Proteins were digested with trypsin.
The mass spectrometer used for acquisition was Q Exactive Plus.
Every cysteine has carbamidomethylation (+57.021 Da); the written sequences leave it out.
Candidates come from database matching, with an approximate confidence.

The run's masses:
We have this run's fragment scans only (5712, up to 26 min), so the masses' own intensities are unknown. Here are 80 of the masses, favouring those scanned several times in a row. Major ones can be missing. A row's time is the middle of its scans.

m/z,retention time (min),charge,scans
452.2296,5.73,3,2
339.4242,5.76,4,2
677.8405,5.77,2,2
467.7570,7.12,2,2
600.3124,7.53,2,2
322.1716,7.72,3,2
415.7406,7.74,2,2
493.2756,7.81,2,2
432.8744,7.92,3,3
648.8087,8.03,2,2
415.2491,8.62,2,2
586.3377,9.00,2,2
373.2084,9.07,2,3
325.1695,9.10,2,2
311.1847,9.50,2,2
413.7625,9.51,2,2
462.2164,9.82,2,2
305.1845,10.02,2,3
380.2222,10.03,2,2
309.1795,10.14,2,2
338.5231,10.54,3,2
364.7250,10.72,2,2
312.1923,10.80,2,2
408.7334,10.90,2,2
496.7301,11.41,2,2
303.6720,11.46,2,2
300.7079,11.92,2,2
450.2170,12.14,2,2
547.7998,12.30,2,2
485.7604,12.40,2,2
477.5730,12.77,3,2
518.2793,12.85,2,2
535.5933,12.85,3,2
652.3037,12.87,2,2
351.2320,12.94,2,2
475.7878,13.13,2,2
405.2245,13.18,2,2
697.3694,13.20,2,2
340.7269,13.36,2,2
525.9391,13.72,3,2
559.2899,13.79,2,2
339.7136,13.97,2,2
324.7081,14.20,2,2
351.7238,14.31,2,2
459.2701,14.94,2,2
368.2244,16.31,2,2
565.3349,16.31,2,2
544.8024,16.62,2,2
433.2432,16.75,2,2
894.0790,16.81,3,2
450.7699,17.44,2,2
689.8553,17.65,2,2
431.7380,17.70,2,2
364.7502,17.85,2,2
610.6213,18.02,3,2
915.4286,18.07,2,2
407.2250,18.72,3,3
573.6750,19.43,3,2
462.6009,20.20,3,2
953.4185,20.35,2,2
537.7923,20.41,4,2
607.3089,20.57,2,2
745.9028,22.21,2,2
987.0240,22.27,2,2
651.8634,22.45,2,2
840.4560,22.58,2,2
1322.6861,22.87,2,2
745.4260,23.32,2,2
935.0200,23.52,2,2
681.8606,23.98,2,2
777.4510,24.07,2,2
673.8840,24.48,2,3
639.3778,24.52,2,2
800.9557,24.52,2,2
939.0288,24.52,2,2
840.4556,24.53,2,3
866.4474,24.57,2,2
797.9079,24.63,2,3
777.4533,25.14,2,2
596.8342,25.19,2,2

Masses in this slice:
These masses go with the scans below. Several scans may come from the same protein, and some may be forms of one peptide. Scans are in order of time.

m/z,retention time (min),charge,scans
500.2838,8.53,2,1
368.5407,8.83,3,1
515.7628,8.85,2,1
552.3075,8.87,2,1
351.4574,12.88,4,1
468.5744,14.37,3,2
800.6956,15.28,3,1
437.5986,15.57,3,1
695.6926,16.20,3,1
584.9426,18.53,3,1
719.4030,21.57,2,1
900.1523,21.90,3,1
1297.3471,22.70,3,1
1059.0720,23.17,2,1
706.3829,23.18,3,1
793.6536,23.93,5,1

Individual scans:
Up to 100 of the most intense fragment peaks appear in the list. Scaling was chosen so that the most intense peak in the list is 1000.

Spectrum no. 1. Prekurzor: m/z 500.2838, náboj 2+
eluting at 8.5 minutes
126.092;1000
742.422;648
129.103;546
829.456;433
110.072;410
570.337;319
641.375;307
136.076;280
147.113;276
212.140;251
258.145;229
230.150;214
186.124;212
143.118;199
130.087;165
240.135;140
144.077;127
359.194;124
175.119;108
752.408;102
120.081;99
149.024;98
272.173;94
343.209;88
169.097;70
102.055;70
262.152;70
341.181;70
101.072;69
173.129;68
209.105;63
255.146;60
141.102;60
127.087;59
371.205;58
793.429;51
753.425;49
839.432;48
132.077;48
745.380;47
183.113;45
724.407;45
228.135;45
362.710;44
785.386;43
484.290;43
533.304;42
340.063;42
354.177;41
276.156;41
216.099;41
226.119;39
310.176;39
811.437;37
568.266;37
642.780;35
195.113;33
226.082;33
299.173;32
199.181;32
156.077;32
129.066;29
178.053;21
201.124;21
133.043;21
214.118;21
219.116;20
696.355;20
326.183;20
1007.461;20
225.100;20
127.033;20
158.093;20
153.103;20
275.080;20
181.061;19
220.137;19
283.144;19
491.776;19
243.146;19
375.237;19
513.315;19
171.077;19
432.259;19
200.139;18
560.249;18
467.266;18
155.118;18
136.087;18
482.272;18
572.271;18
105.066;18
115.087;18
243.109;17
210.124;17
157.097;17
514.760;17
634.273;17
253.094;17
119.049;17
Best match: SGLTKHQTK (confidence 0.35) or anything else (confidence 0.65)
Annotated peaks: 147.11 (y1), 641.38 (y5), 742.42 (y6), 258.15 (b3), 359.19 (b4), 752.41 (b7), 129.10 (y1-H2O), 130.09 (y1-NH3), 724.41 (y6-H2O), 362.71 (y6-H2O 2+), 240.14 (b3-H2O), 341.18 (b4-H2O), 230.15 (a3), 491.78 (precursor-NH3 2+), 101.07 (immonium Q), 110.07 (immonium H)

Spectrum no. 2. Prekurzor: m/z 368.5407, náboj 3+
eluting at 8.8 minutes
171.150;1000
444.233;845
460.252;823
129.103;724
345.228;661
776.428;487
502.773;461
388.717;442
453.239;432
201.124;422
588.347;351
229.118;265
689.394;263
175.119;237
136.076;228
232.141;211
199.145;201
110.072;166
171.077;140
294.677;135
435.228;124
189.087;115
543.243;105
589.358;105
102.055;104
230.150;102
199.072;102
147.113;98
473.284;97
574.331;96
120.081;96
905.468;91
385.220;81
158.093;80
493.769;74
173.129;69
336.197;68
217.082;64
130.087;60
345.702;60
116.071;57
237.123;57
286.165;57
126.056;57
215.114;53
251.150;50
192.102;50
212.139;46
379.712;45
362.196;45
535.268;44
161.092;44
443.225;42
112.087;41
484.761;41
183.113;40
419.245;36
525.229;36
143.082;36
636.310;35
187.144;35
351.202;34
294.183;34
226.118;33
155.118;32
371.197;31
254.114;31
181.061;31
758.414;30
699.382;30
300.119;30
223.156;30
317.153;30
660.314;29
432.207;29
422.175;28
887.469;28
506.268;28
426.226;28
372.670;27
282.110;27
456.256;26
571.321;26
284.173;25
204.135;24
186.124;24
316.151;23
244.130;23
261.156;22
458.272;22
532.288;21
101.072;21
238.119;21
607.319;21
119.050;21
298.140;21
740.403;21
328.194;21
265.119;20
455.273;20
Best match: VVESTKDLGR (confidence 0.99)
Annotated peaks: 175.12 (y1), 232.14 (y2), 345.23 (y3), 460.25 (y4), 588.35 (y5), 294.68 (y5 2+), 689.39 (y6), 776.43 (y7), 388.72 (y7 2+), 905.47 (y8), 453.24 (y8 2+), 502.77 (y9 2+), 199.15 (b2), 158.09 (y1-NH3), 215.11 (y2-NH3), 443.23 (y4-NH3), 571.32 (y5-NH3), 286.17 (y5-NH3 2+), 336.20 (y6-H2O 2+), 758.41 (y7-H2O), 379.71 (y7-H2O 2+), 444.23 (y8-H2O 2+), 493.77 (y9-H2O 2+), 371.20 (b7-H2O 2+), 171.15 (a2), 161.09 (ST-CO internal), 171.08 (ST-H2O internal), 189.09 (ST internal), 199.07 (ES-H2O internal), 201.12 (VE-CO internal), 212.14 (TK-H2O internal), 217.08 (ES internal), 229.12 (VE internal), 230.15 (TK internal), 244.13 (KD internal), 298.14 (VES-H2O internal), 316.15 (VES internal), 432.21 (STKD internal), 102.06 (immonium E), 112.09 (immonium R-NH3)

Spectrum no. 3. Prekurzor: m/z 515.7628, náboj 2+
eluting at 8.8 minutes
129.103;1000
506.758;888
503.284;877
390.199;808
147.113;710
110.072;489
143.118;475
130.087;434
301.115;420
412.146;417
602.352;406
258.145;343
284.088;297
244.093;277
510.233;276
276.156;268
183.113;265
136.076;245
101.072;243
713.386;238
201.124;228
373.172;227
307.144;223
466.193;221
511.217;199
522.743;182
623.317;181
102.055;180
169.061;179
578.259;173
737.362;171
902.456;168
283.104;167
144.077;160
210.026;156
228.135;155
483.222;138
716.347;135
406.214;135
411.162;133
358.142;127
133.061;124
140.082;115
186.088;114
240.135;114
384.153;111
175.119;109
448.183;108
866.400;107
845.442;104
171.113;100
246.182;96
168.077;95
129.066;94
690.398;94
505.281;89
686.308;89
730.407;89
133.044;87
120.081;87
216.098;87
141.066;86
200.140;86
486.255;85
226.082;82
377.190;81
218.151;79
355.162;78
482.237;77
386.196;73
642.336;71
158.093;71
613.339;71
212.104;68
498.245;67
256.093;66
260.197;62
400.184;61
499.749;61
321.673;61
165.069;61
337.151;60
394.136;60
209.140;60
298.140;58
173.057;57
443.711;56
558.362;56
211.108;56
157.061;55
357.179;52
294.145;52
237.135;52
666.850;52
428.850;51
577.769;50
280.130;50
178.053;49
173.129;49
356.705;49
Best match: QDGPAAKSEK (confidence 0.65) or anything else (confidence 0.35)
Annotated peaks: 147.11 (y1), 276.16 (y2), 730.41 (y7), 902.46 (y9), 244.09 (b2), 301.12 (b3), 129.10 (y1-H2O), 130.09 (y1-NH3), 258.15 (y2-H2O), 713.39 (y7-NH3), 356.71 (y7-H2O 2+), 226.08 (b2-H2O), 283.10 (b3-H2O), 284.09 (b3-NH3), 737.36 (b8-H2O), 866.40 (b9-H2O), 101.07 (a1), 216.10 (a2), 506.76 (precursor-H2O 2+), 240.14 (PAA internal), 102.06 (immonium E)

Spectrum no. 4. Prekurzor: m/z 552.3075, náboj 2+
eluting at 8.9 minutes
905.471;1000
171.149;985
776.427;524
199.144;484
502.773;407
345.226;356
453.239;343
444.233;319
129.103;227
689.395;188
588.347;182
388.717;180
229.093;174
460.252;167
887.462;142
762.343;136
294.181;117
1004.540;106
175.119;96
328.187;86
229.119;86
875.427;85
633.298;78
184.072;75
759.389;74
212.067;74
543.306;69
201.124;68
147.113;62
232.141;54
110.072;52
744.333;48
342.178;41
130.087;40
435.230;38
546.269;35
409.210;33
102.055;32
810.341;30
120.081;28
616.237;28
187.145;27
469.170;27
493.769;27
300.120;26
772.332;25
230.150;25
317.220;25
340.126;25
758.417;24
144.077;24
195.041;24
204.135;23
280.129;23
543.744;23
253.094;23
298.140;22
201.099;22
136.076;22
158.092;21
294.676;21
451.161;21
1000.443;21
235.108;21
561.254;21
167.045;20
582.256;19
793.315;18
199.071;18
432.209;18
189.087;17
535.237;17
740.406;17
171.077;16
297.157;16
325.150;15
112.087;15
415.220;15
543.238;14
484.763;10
Same neutral mass as scan 2, in a different charge state and at about the same time. Recurring here: that scan's y5, y5 2+, y6, y7, y7 2+, y8, y8 2+ and y9 2+.
Best match: VVESTKDLGR (confidence 0.99)
Annotated peaks: 175.12 (y1), 232.14 (y2), 345.23 (y3), 460.25 (y4), 588.35 (y5), 294.68 (y5 2+), 689.40 (y6), 776.43 (y7), 388.72 (y7 2+), 905.47 (y8), 453.24 (y8 2+), 1004.54 (y9), 502.77 (y9 2+), 199.14 (b2), 328.19 (b3), 415.22 (b4), 759.39 (b7), 158.09 (y1-NH3), 758.42 (y7-H2O), 887.46 (y8-H2O), 444.23 (y8-H2O 2+), 493.77 (y9-H2O 2+), 171.15 (a2), 543.31 (precursor-H2O 2+), 171.08 (ST-H2O internal), 189.09 (ST internal), 201.12 (VE-CO internal), 229.12 (VE internal), 230.15 (TK internal), 432.21 (STKD internal), 102.06 (immonium E), 112.09 (immonium R-NH3)

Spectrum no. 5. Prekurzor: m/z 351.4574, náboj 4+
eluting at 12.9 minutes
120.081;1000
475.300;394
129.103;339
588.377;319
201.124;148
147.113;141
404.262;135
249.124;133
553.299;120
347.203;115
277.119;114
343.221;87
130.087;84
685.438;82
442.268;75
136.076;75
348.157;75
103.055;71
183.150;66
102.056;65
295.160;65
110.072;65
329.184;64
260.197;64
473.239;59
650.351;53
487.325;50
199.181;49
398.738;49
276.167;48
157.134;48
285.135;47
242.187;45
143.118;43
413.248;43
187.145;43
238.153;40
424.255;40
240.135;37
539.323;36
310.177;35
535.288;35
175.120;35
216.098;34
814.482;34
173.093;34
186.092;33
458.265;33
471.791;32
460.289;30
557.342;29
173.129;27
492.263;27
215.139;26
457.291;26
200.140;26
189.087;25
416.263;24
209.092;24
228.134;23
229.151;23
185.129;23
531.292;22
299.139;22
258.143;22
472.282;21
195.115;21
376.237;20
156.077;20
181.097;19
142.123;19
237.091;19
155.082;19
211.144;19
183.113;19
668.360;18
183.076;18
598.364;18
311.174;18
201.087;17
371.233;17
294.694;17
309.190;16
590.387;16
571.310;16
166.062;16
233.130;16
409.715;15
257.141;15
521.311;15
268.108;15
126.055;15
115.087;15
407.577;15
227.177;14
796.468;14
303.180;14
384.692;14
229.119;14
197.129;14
Best match: FEALKEPLATRK (confidence 0.99)
Annotated peaks: 147.11 (y1), 404.26 (y3), 475.30 (y4), 238.15 (y4 2+), 294.69 (y5 2+), 685.44 (y6), 343.22 (y6 2+), 229.15 (y6 3+), 814.48 (y7), 471.79 (y8 2+), 376.24 (y10 3+), 277.12 (b2), 348.16 (b3), 129.10 (y1-H2O), 130.09 (y1-NH3), 457.29 (y4-H2O), 796.47 (y7-H2O), 398.74 (y7-H2O 2+), 249.12 (a2), 347.20 (precursor-NH3 4+), 155.08 (AT-H2O internal), 157.13 (AL-CO internal), 173.09 (AT internal), 183.08 (EA-H2O internal), 183.15 (PL-CO internal), 185.13 (AL internal), 201.09 (EA internal), 211.14 (PL internal), 240.14 (KE-H2O internal), 242.19 (LK internal), 258.14 (KE internal), 442.27 (EALK internal), 102.06 (immonium E), 120.08 (immonium F)

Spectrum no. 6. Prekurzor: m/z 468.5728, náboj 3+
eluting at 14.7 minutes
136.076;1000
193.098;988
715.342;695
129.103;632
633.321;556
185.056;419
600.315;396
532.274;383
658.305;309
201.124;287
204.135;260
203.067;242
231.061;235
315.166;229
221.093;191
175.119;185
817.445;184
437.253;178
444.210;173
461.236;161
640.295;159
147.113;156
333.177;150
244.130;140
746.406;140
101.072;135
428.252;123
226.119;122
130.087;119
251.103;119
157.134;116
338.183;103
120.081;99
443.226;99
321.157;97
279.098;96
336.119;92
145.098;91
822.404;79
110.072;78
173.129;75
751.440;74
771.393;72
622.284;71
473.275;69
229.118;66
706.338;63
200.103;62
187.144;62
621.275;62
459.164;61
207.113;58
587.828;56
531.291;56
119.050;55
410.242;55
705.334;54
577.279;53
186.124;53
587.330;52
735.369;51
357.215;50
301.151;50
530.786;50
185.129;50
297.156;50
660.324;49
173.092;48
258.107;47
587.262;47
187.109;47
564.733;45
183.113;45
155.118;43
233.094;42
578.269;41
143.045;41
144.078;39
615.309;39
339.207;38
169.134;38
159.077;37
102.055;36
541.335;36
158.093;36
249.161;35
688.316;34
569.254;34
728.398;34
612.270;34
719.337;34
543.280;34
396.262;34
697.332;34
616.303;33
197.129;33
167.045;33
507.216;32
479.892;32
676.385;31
Best match: DDLDKAITAQEGK (confidence 0.99)
Annotated peaks: 147.11 (y1), 204.14 (y2), 333.18 (y3), 461.24 (y4), 532.27 (y5), 633.32 (y6), 746.41 (y7), 817.45 (y8), 473.28 (y9 2+), 530.79 (y10 2+), 587.33 (y11 2+), 231.06 (b2), 658.31 (b6), 771.39 (b7), 129.10 (y1-H2O), 130.09 (y1-NH3), 186.12 (y2-H2O), 187.11 (y2-NH3), 315.17 (y3-H2O), 443.23 (y4-H2O), 444.21 (y4-NH3), 615.31 (y6-H2O), 728.40 (y7-H2O), 569.25 (b5-H2O), 640.30 (b6-H2O), 203.07 (a2), 301.15 (TAQ internal), 357.22 (LDK internal), 428.25 (LDKA internal), 101.07 (immonium Q), 102.06 (immonium E), 531.29 (y10 2+ iso1), 587.83 (y11 2+ iso1)

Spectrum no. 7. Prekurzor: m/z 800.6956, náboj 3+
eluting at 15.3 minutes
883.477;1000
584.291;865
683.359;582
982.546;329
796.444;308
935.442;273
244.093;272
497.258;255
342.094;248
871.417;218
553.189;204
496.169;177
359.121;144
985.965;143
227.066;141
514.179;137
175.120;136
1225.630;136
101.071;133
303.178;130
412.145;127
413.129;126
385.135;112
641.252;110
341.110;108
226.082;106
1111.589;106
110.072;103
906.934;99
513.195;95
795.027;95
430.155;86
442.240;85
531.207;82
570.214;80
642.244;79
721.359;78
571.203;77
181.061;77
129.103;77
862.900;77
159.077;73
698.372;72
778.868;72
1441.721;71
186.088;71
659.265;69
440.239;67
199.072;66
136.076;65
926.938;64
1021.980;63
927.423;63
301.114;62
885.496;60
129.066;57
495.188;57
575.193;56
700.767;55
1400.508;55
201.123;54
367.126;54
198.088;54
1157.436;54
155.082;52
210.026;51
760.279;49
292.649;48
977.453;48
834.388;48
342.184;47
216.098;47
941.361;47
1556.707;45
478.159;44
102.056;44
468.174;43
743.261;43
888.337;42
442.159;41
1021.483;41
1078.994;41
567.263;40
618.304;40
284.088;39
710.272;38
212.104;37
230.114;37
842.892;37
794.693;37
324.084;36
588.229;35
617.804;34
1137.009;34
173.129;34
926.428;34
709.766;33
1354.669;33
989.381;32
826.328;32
Best match: QDDATGAGQDSENEVSLVSGHQR (confidence 0.99)
Annotated peaks: 175.12 (y1), 303.18 (y2), 440.24 (y3), 497.26 (y4), 584.29 (y5), 292.65 (y5 2+), 683.36 (y6), 342.18 (y6 2+), 796.44 (y7), 883.48 (y8), 442.24 (y8 2+), 982.55 (y9), 1111.59 (y10), 1225.63 (y11), 1354.67 (y12), 1441.72 (y13), 721.36 (y13 2+), 778.87 (y14 2+), 842.89 (y15 2+), 871.42 (y16 2+), 906.93 (y17 2+), 935.44 (y18 2+), 985.97 (y19 2+), 1021.48 (y20 2+), 1078.99 (y21 2+), 244.09 (b2), 359.12 (b3), 430.16 (b4), 531.21 (b5), 588.23 (b6), 659.27 (b7), 567.26 (y5-NH3), 834.39 (y15-NH3 2+), 862.90 (y16-NH3 2+), 926.43 (y18-H2O 2+), 926.94 (y18-NH3 2+), 977.45 (y19-NH3 2+), 226.08 (b2-H2O), 227.07 (b2-NH3), 341.11 (b3-H2O), 342.09 (b3-NH3), 412.15 (b4-H2O), 413.13 (b4-NH3), 513.20 (b5-H2O), 514.18 (b5-NH3), 570.21 (b6-H2O), 571.20 (b6-NH3), 641.25 (b7-H2O), 642.24 (b7-NH3), 826.33 (b9-H2O), 941.36 (b10-H2O), 1157.44 (b12-H2O), 1400.51 (b14-H2O), 101.07 (a1), 216.10 (a2), 794.69 (precursor-H2O 3+), 795.03 (precursor-NH3 3+), 129.07 (GA internal), 159.08 (TG internal), 173.13 (SL-CO internal), 186.09 (GQ internal), 201.12 (SL internal), 212.10 (ATG-H2O internal), 230.11 (ATG internal), 301.11 (GQD internal), 102.06 (immonium E), 110.07 (immonium H), 1021.98 (y20 2+ iso1)

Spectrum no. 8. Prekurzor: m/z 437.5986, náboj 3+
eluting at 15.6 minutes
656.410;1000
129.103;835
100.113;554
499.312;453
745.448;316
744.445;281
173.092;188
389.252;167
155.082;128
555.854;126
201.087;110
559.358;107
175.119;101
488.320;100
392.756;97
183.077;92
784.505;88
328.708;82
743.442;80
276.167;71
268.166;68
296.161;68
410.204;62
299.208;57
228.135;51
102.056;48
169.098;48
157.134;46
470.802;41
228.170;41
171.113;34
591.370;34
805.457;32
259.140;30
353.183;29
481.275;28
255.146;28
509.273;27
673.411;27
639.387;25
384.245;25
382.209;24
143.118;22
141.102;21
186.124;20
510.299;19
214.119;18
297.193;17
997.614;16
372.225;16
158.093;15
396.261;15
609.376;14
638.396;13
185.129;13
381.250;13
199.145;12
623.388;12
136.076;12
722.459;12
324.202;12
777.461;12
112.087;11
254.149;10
Best match: EALGGVKPAVLTR (confidence 0.99)
Annotated peaks: 175.12 (y1), 276.17 (y2), 389.25 (y3), 488.32 (y4), 559.36 (y5), 656.41 (y6), 328.71 (y6 2+), 784.51 (y7), 392.76 (y7 2+), 470.80 (y9 2+), 997.61 (y10), 499.31 (y10 2+), 555.85 (y11 2+), 591.37 (y12 2+), 201.09 (b2), 158.09 (y1-NH3), 259.14 (y2-NH3), 372.23 (y3-NH3), 186.12 (y3-H2O 2+), 638.40 (y6-H2O), 639.39 (y6-NH3), 384.25 (y7-NH3 2+), 183.08 (b2-H2O), 296.16 (b3-H2O), 353.18 (b4-H2O), 410.20 (b5-H2O), 509.27 (b6-H2O), 805.46 (b9-H2O), 102.06 (a1), 173.09 (a2), 141.10 (PA-CO internal), 143.12 (LG-CO internal), 157.13 (AL-CO internal), 169.10 (PA internal), 171.11 (LG internal), 185.13 (AL internal), 214.12 (GGV internal), 228.14 (LGG internal), 228.17 (VK internal), 268.17 (PAV internal), 297.19 (KPA internal), 381.25 (PAVL internal), 396.26 (VKPA internal), 112.09 (immonium R-NH3)

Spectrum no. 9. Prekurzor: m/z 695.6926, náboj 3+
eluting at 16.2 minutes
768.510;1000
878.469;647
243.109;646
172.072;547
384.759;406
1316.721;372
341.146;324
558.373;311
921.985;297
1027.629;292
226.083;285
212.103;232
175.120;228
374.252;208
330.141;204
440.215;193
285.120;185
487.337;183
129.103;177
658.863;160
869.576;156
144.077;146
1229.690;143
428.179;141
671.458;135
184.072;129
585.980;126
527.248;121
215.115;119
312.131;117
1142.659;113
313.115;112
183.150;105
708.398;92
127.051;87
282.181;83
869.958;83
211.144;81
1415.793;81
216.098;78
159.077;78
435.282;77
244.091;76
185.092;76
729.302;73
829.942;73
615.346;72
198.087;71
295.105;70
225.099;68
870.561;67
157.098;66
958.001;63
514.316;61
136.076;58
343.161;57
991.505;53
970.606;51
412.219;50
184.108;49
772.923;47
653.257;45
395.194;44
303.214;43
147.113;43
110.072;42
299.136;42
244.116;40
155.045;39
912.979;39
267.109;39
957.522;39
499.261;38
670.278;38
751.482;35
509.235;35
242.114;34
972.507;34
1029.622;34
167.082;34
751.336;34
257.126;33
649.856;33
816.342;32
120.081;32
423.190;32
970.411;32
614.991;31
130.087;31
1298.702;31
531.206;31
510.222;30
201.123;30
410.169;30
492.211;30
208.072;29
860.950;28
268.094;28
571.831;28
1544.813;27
Best match: NGASPNEVSSDGTTPLAIAKR (confidence 0.99)
Annotated peaks: 175.12 (y1), 303.21 (y2), 374.25 (y3), 487.34 (y4), 558.37 (y5), 671.46 (y6), 768.51 (y7), 384.76 (y7 2+), 435.28 (y8 2+), 970.61 (y9), 1027.63 (y10), 514.32 (y10 2+), 1142.66 (y11), 571.83 (y11 2+), 1229.69 (y12), 615.35 (y12 2+), 1316.72 (y13), 658.86 (y13 2+), 1415.79 (y14), 708.40 (y14 2+), 772.92 (y15 2+), 829.94 (y16 2+), 878.47 (y17 2+), 921.99 (y18 2+), 614.99 (y18 3+), 172.07 (b2), 243.11 (b3), 330.14 (b4), 670.28 (b7), 751.48 (y7-NH3), 1298.70 (y13-H2O), 649.86 (y13-H2O 2+), 869.96 (y17-NH3 2+), 912.98 (y18-H2O 2+), 155.05 (b2-NH3), 225.10 (b3-H2O), 226.08 (b3-NH3), 312.13 (b4-H2O), 313.12 (b4-NH3), 410.17 (b5-NH3), 653.26 (b7-NH3), 751.34 (b8-H2O), 144.08 (a2), 215.12 (a3), 157.10 (SP-CO internal), 159.08 (AS internal), 167.08 (SP-H2O internal), 183.15 (PL-CO internal), 184.11 (PN-CO internal), 185.09 (SP internal), 198.09 (GAS-H2O internal), 211.14 (PL internal), 212.10 (PN internal), 216.10 (GAS internal), 244.09 (NE internal), 282.18 (PLA internal), 299.14 (SPN internal), 341.15 (PNE internal), 343.16 (NEV internal), 428.18 (SPNE internal), 440.22 (PNEV internal), 527.25 (PNEVS internal)

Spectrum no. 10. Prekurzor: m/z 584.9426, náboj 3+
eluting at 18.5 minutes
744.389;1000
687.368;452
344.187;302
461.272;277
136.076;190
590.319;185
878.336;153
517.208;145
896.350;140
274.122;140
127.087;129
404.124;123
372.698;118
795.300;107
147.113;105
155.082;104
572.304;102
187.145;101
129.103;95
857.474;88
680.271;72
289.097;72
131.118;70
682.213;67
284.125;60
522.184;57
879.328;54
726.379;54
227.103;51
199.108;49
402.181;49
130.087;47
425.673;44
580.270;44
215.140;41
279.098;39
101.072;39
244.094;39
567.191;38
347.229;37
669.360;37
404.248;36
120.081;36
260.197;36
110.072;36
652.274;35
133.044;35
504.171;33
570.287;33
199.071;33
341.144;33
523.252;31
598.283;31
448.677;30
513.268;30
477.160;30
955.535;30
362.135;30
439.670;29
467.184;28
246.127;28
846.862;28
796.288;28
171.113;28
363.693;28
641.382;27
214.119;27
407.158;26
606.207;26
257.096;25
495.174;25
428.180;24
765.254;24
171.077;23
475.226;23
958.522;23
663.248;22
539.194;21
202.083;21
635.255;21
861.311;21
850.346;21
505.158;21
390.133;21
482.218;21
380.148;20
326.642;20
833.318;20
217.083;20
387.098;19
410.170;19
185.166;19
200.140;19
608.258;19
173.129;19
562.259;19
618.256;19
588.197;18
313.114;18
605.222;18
Best match: LCQDYDTIGPEGGSLK (confidence 0.99)
Annotated peaks: 147.11 (y1), 260.20 (y2), 347.23 (y3), 404.25 (y4), 461.27 (y5), 590.32 (y6), 687.37 (y7), 344.19 (y7 2+), 744.39 (y8), 372.70 (y8 2+), 857.47 (y9), 958.52 (y10), 274.12 (b2), 402.18 (b3), 517.21 (b4), 680.27 (b5), 795.30 (b6), 896.35 (b7), 129.10 (y1-H2O), 130.09 (y1-NH3), 572.30 (y6-H2O), 669.36 (y7-H2O), 726.38 (y8-H2O), 363.69 (y8-H2O 2+), 663.25 (b5-NH3), 878.34 (b7-H2O), 879.33 (b7-NH3), 246.13 (a2), 652.27 (a5), 127.09 (GP-CO internal), 155.08 (GP internal), 171.11 (IG internal), 187.15 (TI-CO internal), 199.07 (DT-H2O internal), 199.11 (PE-CO internal), 202.08 (GGS internal), 215.14 (TI internal), 217.08 (DT internal), 227.10 (PE internal), 244.09 (QD internal), 279.10 (DY internal), 284.13 (GPE internal), 289.10 (CQ internal), 341.14 (GPEG internal), 362.14 (YDT-H2O internal), 380.15 (YDT internal), 404.12 (CQD internal), 407.16 (QDY internal), 428.18 (PEGGS internal), 495.17 (DYDT internal), 522.18 (QDYD internal), 567.19 (CQDY internal), 101.07 (immonium Q), 133.04 (immonium C(cam)), 136.08 (immonium Y)

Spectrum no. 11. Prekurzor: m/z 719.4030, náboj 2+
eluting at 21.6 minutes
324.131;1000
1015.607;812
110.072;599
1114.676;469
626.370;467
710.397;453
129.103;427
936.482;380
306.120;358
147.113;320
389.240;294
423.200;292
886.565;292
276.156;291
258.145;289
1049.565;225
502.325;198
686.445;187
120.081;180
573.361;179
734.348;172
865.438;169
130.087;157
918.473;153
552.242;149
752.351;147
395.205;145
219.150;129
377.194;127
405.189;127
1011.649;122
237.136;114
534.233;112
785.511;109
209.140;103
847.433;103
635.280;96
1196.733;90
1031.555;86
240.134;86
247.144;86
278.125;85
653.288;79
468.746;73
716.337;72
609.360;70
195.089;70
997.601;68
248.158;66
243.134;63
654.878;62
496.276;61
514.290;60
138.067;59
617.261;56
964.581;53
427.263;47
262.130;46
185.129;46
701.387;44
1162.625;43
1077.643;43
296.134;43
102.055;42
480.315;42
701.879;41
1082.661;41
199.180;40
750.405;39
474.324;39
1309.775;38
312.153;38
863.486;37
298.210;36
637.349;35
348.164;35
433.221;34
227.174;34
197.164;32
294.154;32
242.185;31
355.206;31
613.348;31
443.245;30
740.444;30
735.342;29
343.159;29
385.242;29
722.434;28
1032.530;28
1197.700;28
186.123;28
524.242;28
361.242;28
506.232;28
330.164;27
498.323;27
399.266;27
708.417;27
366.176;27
Best match: EGHVETVLALLEK (confidence 0.99)
Annotated peaks: 147.11 (y1), 276.16 (y2), 389.24 (y3), 502.33 (y4), 573.36 (y5), 686.45 (y6), 785.51 (y7), 886.57 (y8), 1015.61 (y9), 1114.68 (y10), 626.37 (y11 2+), 654.88 (y12 2+), 324.13 (b3), 423.20 (b4), 552.24 (b5), 653.29 (b6), 752.35 (b7), 865.44 (b8), 433.22 (b8 2+), 936.48 (b9), 468.75 (b9 2+), 1049.57 (b10), 129.10 (y1-H2O), 130.09 (y1-NH3), 258.15 (y2-H2O), 997.60 (y9-H2O), 306.12 (b3-H2O), 405.19 (b4-H2O), 534.23 (b5-H2O), 635.28 (b6-H2O), 734.35 (b7-H2O), 847.43 (b8-H2O), 918.47 (b9-H2O), 1031.56 (b10-H2O), 637.35 (b12-H2O 2+), 102.06 (a1), 296.13 (a3), 395.21 (a4), 710.40 (precursor-H2O 2+), 185.13 (LA internal), 195.09 (GH internal), 199.18 (LL-CO internal), 209.14 (HV-CO internal), 227.17 (LL internal), 237.14 (HV internal), 243.13 (LE internal), 294.15 (GHV internal), 298.21 (LAL internal), 312.15 (VET-H2O internal), 330.16 (VET internal), 366.18 (HVE internal), 385.24 (TVLA internal), 110.07 (immonium H)

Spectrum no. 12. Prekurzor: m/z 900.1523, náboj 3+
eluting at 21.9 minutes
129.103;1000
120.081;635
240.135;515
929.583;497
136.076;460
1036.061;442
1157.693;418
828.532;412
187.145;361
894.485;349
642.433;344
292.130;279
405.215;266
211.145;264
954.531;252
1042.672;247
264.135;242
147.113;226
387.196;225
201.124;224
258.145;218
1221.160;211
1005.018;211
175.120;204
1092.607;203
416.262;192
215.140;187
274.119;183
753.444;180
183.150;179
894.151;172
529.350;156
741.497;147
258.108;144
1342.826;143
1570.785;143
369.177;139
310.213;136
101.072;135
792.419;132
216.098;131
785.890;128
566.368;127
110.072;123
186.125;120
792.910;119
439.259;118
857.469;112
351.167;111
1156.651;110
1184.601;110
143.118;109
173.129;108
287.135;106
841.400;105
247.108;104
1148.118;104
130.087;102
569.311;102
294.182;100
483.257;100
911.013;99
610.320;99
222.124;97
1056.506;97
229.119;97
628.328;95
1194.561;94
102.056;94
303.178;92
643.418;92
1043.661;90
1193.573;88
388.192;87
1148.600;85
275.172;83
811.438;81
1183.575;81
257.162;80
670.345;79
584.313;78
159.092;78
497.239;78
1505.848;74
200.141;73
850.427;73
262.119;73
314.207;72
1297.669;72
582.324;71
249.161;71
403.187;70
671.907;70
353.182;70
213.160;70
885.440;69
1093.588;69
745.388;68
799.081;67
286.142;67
Best match: EKEQIYSSLDYGKDLTSVLILQR (confidence 0.99)
Annotated peaks: 175.12 (y1), 303.18 (y2), 416.26 (y3), 529.35 (y4), 642.43 (y5), 741.50 (y6), 828.53 (y7), 929.58 (y8), 1042.67 (y9), 1157.69 (y10), 1342.83 (y12), 671.91 (y12 2+), 1505.85 (y13), 753.44 (y13 2+), 911.01 (y16 2+), 954.53 (y17 2+), 1036.06 (y18 2+), 1092.61 (y19 2+), 1156.65 (y20 2+), 1221.16 (y21 2+), 258.15 (b2), 628.33 (b5), 1193.57 (b10), 885.44 (b15 2+), 1148.12 (y20-NH3 2+), 240.14 (b2-H2O), 369.18 (b3-H2O), 497.24 (b4-H2O), 610.32 (b5-H2O), 387.20 (b6-H2O 2+), 102.06 (a1), 894.15 (precursor-H2O 3+), 894.49 (precursor-NH3 3+), 173.13 (SL-CO internal), 186.13 (GK internal), 187.15 (LT-CO internal), 201.12 (SL internal), 213.16 (VL internal), 215.14 (LT internal), 229.12 (LD internal), 258.11 (EQ internal), 403.19 (SSLD internal), 405.22 (QIY internal), 101.07 (immonium Q), 136.08 (immonium Y)

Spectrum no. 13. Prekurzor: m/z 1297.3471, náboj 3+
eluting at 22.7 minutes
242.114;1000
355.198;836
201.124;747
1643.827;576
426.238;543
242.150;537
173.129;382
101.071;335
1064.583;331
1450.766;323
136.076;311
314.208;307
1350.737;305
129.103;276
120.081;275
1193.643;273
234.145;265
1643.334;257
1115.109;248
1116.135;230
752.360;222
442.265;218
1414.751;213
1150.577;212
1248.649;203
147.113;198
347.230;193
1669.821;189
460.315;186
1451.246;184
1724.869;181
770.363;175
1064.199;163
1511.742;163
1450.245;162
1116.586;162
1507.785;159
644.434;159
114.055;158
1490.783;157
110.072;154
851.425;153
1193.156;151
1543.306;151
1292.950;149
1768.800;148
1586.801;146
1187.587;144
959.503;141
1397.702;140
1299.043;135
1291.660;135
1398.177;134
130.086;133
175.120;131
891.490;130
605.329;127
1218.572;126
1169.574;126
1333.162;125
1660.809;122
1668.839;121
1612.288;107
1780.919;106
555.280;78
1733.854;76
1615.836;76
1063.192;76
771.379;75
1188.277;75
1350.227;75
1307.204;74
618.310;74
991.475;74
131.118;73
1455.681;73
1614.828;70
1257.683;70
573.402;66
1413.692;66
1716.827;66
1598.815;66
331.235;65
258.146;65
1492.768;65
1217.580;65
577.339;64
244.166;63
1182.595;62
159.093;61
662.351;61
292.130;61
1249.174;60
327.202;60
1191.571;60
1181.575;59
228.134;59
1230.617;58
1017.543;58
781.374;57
Best match: SLLQYGGSANAESVQGVTPLHLAAQEGHAEMVALLLSK (confidence 0.90)
Annotated peaks: 147.11 (y1), 234.15 (y2), 347.23 (y3), 460.32 (y4), 573.40 (y5), 644.43 (y6), 959.50 (y18 2+), 1064.58 (y20 2+), 1115.11 (y21 2+), 1193.16 (y23 2+), 1350.23 (y26 2+), 1414.75 (y27 2+), 1450.25 (y28 2+), 1614.83 (y32 2+), 1643.33 (y33 2+), 1724.87 (y34 2+), 201.12 (b2), 314.21 (b3), 442.27 (b4), 605.33 (b5), 662.35 (b6), 991.48 (b10), 1191.57 (b12), 129.10 (y1-H2O), 130.09 (y1-NH3), 1507.79 (y14-H2O), 1248.65 (y24-NH3 2+), 1643.83 (b17-H2O), 173.13 (a2), 577.34 (a5), 1291.66 (precursor-NH3 3+), 258.15 (GVT internal), 355.20 (GVTP internal), 101.07 (immonium Q), 110.07 (immonium H), 136.08 (immonium Y)

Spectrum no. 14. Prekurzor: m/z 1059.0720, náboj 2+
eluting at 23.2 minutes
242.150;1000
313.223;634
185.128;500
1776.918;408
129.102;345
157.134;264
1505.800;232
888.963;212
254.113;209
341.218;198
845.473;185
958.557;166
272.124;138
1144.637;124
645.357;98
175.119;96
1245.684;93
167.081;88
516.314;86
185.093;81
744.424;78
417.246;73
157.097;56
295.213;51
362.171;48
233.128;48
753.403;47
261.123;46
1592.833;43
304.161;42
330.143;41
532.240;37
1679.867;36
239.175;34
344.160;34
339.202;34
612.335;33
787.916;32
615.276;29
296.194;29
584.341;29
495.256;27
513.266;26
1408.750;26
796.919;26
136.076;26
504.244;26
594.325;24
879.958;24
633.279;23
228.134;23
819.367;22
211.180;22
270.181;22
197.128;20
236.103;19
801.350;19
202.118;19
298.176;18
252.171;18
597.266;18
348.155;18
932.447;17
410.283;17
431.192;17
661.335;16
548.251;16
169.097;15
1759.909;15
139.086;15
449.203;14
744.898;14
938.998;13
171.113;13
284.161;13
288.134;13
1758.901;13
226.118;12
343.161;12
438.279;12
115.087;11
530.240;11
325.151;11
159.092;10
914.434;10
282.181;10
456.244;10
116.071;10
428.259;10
Best match: ALGVPSSPYTWLTVEVLER (confidence 0.99)
Annotated peaks: 175.12 (y1), 304.16 (y2), 417.25 (y3), 516.31 (y4), 645.36 (y5), 744.42 (y6), 845.47 (y7), 958.56 (y8), 1144.64 (y9), 1245.68 (y10), 1408.75 (y11), 1505.80 (y12), 753.40 (y12 2+), 1592.83 (y13), 796.92 (y13 2+), 1679.87 (y14), 1776.92 (y15), 888.96 (y15 2+), 185.13 (b2), 242.15 (b3), 341.22 (b4), 612.34 (b7), 787.92 (y13-H2O 2+), 1758.90 (y15-H2O), 879.96 (y15-H2O 2+), 594.33 (b7-H2O), 157.13 (a2), 313.22 (a4), 584.34 (a7), 129.10 (GV-CO internal), 157.10 (GV internal), 167.08 (PS-H2O internal), 171.11 (LG internal), 185.09 (PS internal), 197.13 (VP internal), 233.13 (PY-CO internal), 254.11 (PSS-H2O internal), 261.12 (PY internal), 270.18 (LGV internal), 272.12 (PSS internal), 284.16 (VPS internal), 288.13 (TW internal), 330.14 (SPY-H2O internal), 344.16 (PYT-H2O internal), 348.16 (SPY internal), 362.17 (PYT internal), 449.20 (SPYT internal), 532.24 (PSSPY internal), 548.25 (PYTW internal), 661.34 (PYTWL internal), 136.08 (immonium Y), 159.09 (immonium W), 1759.91 (y15-H2O iso1)

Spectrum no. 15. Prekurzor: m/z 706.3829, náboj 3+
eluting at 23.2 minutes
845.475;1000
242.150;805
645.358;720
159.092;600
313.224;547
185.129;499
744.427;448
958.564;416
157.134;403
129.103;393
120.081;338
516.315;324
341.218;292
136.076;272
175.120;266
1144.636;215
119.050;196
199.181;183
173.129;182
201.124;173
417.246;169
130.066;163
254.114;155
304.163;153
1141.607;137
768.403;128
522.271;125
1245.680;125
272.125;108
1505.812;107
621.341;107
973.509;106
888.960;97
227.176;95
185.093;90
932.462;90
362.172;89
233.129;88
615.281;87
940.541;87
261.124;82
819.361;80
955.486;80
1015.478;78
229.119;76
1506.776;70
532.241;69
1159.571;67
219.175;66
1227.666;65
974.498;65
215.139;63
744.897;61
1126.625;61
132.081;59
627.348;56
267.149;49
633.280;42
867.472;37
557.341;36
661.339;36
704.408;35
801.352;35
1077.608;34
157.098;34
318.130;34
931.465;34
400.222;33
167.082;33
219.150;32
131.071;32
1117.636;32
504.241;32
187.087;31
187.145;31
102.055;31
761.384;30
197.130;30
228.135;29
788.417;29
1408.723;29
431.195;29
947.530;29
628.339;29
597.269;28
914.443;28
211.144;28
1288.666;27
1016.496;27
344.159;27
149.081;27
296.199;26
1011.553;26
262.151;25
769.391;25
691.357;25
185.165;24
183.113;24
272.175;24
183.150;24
The same neutral mass as scan 14, at another charge and at about the same time. Recurring here: that scan's y5, y6, y7, y8, y9, y10, y12 and y15 2+.
Best match: ALGVPSSPYTWLTVEVLER (confidence 0.99)
Annotated peaks: 175.12 (y1), 304.16 (y2), 417.25 (y3), 516.32 (y4), 645.36 (y5), 744.43 (y6), 845.48 (y7), 958.56 (y8), 1144.64 (y9), 1245.68 (y10), 1505.81 (y12), 888.96 (y15 2+), 185.13 (b2), 242.15 (b3), 341.22 (b4), 973.51 (b10), 1159.57 (b11), 400.22 (y3-NH3), 627.35 (y5-H2O), 628.34 (y5-NH3), 940.54 (y8-H2O), 1126.63 (y9-H2O), 1227.67 (y10-H2O), 744.90 (y12-NH3 2+), 788.42 (y13-NH3 2+), 955.49 (b10-H2O), 157.13 (a2), 313.22 (a4), 129.10 (GV-CO internal), 157.10 (GV internal), 167.08 (PS-H2O internal), 173.13 (TV-CO internal), 183.11 (TV-H2O internal), 185.09 (PS internal), 187.15 (LT-CO internal), 197.13 (VP internal), 201.12 (TV internal), 215.14 (LT internal), 229.12 (VE internal), 233.13 (PY-CO internal), 254.11 (PSS-H2O internal), 261.12 (PY internal), 272.13 (PSS internal), 344.16 (PYT-H2O internal), 362.17 (PYT internal), 532.24 (PSSPY internal), 661.34 (PYTWL internal), 102.06 (immonium E), 136.08 (immonium Y), 159.09 (immonium W)

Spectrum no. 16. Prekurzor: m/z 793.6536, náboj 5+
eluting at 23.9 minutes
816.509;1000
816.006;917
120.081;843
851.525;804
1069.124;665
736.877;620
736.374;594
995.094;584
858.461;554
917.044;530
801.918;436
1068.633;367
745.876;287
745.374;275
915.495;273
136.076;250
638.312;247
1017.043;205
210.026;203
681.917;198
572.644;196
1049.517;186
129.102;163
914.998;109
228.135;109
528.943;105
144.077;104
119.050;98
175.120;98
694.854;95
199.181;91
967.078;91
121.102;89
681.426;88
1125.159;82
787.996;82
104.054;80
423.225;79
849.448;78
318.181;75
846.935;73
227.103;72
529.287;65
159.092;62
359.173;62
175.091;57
Best match: VQLAHHFSEPEITLIIFGVMAGVIGTILLISYGIRR (confidence 0.90)
Annotated peaks: 175.12 (y1), 681.43 (y12 2+), 816.01 (y15 2+), 851.53 (y16 2+), 917.04 (y17 2+), 995.09 (y19 2+), 1068.63 (y20 2+), 1125.16 (y21 2+), 228.14 (b2), 1049.52 (b9), 638.31 (b11 2+), 694.85 (b12 2+), 745.37 (b13 2+), 801.92 (b14 2+), 858.46 (b15 2+), 572.64 (b15 3+), 915.00 (b16 2+), 1017.04 (b18 2+), 736.37 (b13-H2O 2+), 849.45 (b15-H2O 2+), 227.10 (EP internal), 318.18 (IFG internal), 359.17 (GVMA internal), 104.05 (immonium M), 120.08 (immonium F), 136.08 (immonium Y), 736.88 (b13-H2O 2+ iso1), 745.88 (b13 2+ iso1), 816.51 (y15 2+ iso1)

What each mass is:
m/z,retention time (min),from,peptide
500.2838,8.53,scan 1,SGLTKHQTK (only a guess)
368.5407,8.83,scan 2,VVESTKDLGR
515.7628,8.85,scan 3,QDGPAAKSEK (uncertain)
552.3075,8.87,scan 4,VVESTKDLGR
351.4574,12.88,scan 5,FEALKEPLATRK
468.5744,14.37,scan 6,DDLDKAITAQEGK
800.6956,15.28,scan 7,QDDATGAGQDSENEVSLVSGHQR
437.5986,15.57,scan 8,EALGGVKPAVLTR
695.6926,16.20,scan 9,NGASPNEVSSDGTTPLAIAKR
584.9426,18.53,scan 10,LCQDYDTIGPEGGSLK
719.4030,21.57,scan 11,EGHVETVLALLEK
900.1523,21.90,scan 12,EKEQIYSSLDYGKDLTSVLILQR
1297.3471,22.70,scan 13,SLLQYGGSANAESVQGVTPLHLAAQEGHAEMVALLLSK
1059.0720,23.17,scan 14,ALGVPSSPYTWLTVEVLER
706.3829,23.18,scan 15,ALGVPSSPYTWLTVEVLER
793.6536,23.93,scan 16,VQLAHHFSEPEITLIIFGVMAGVIGTILLISYGIRR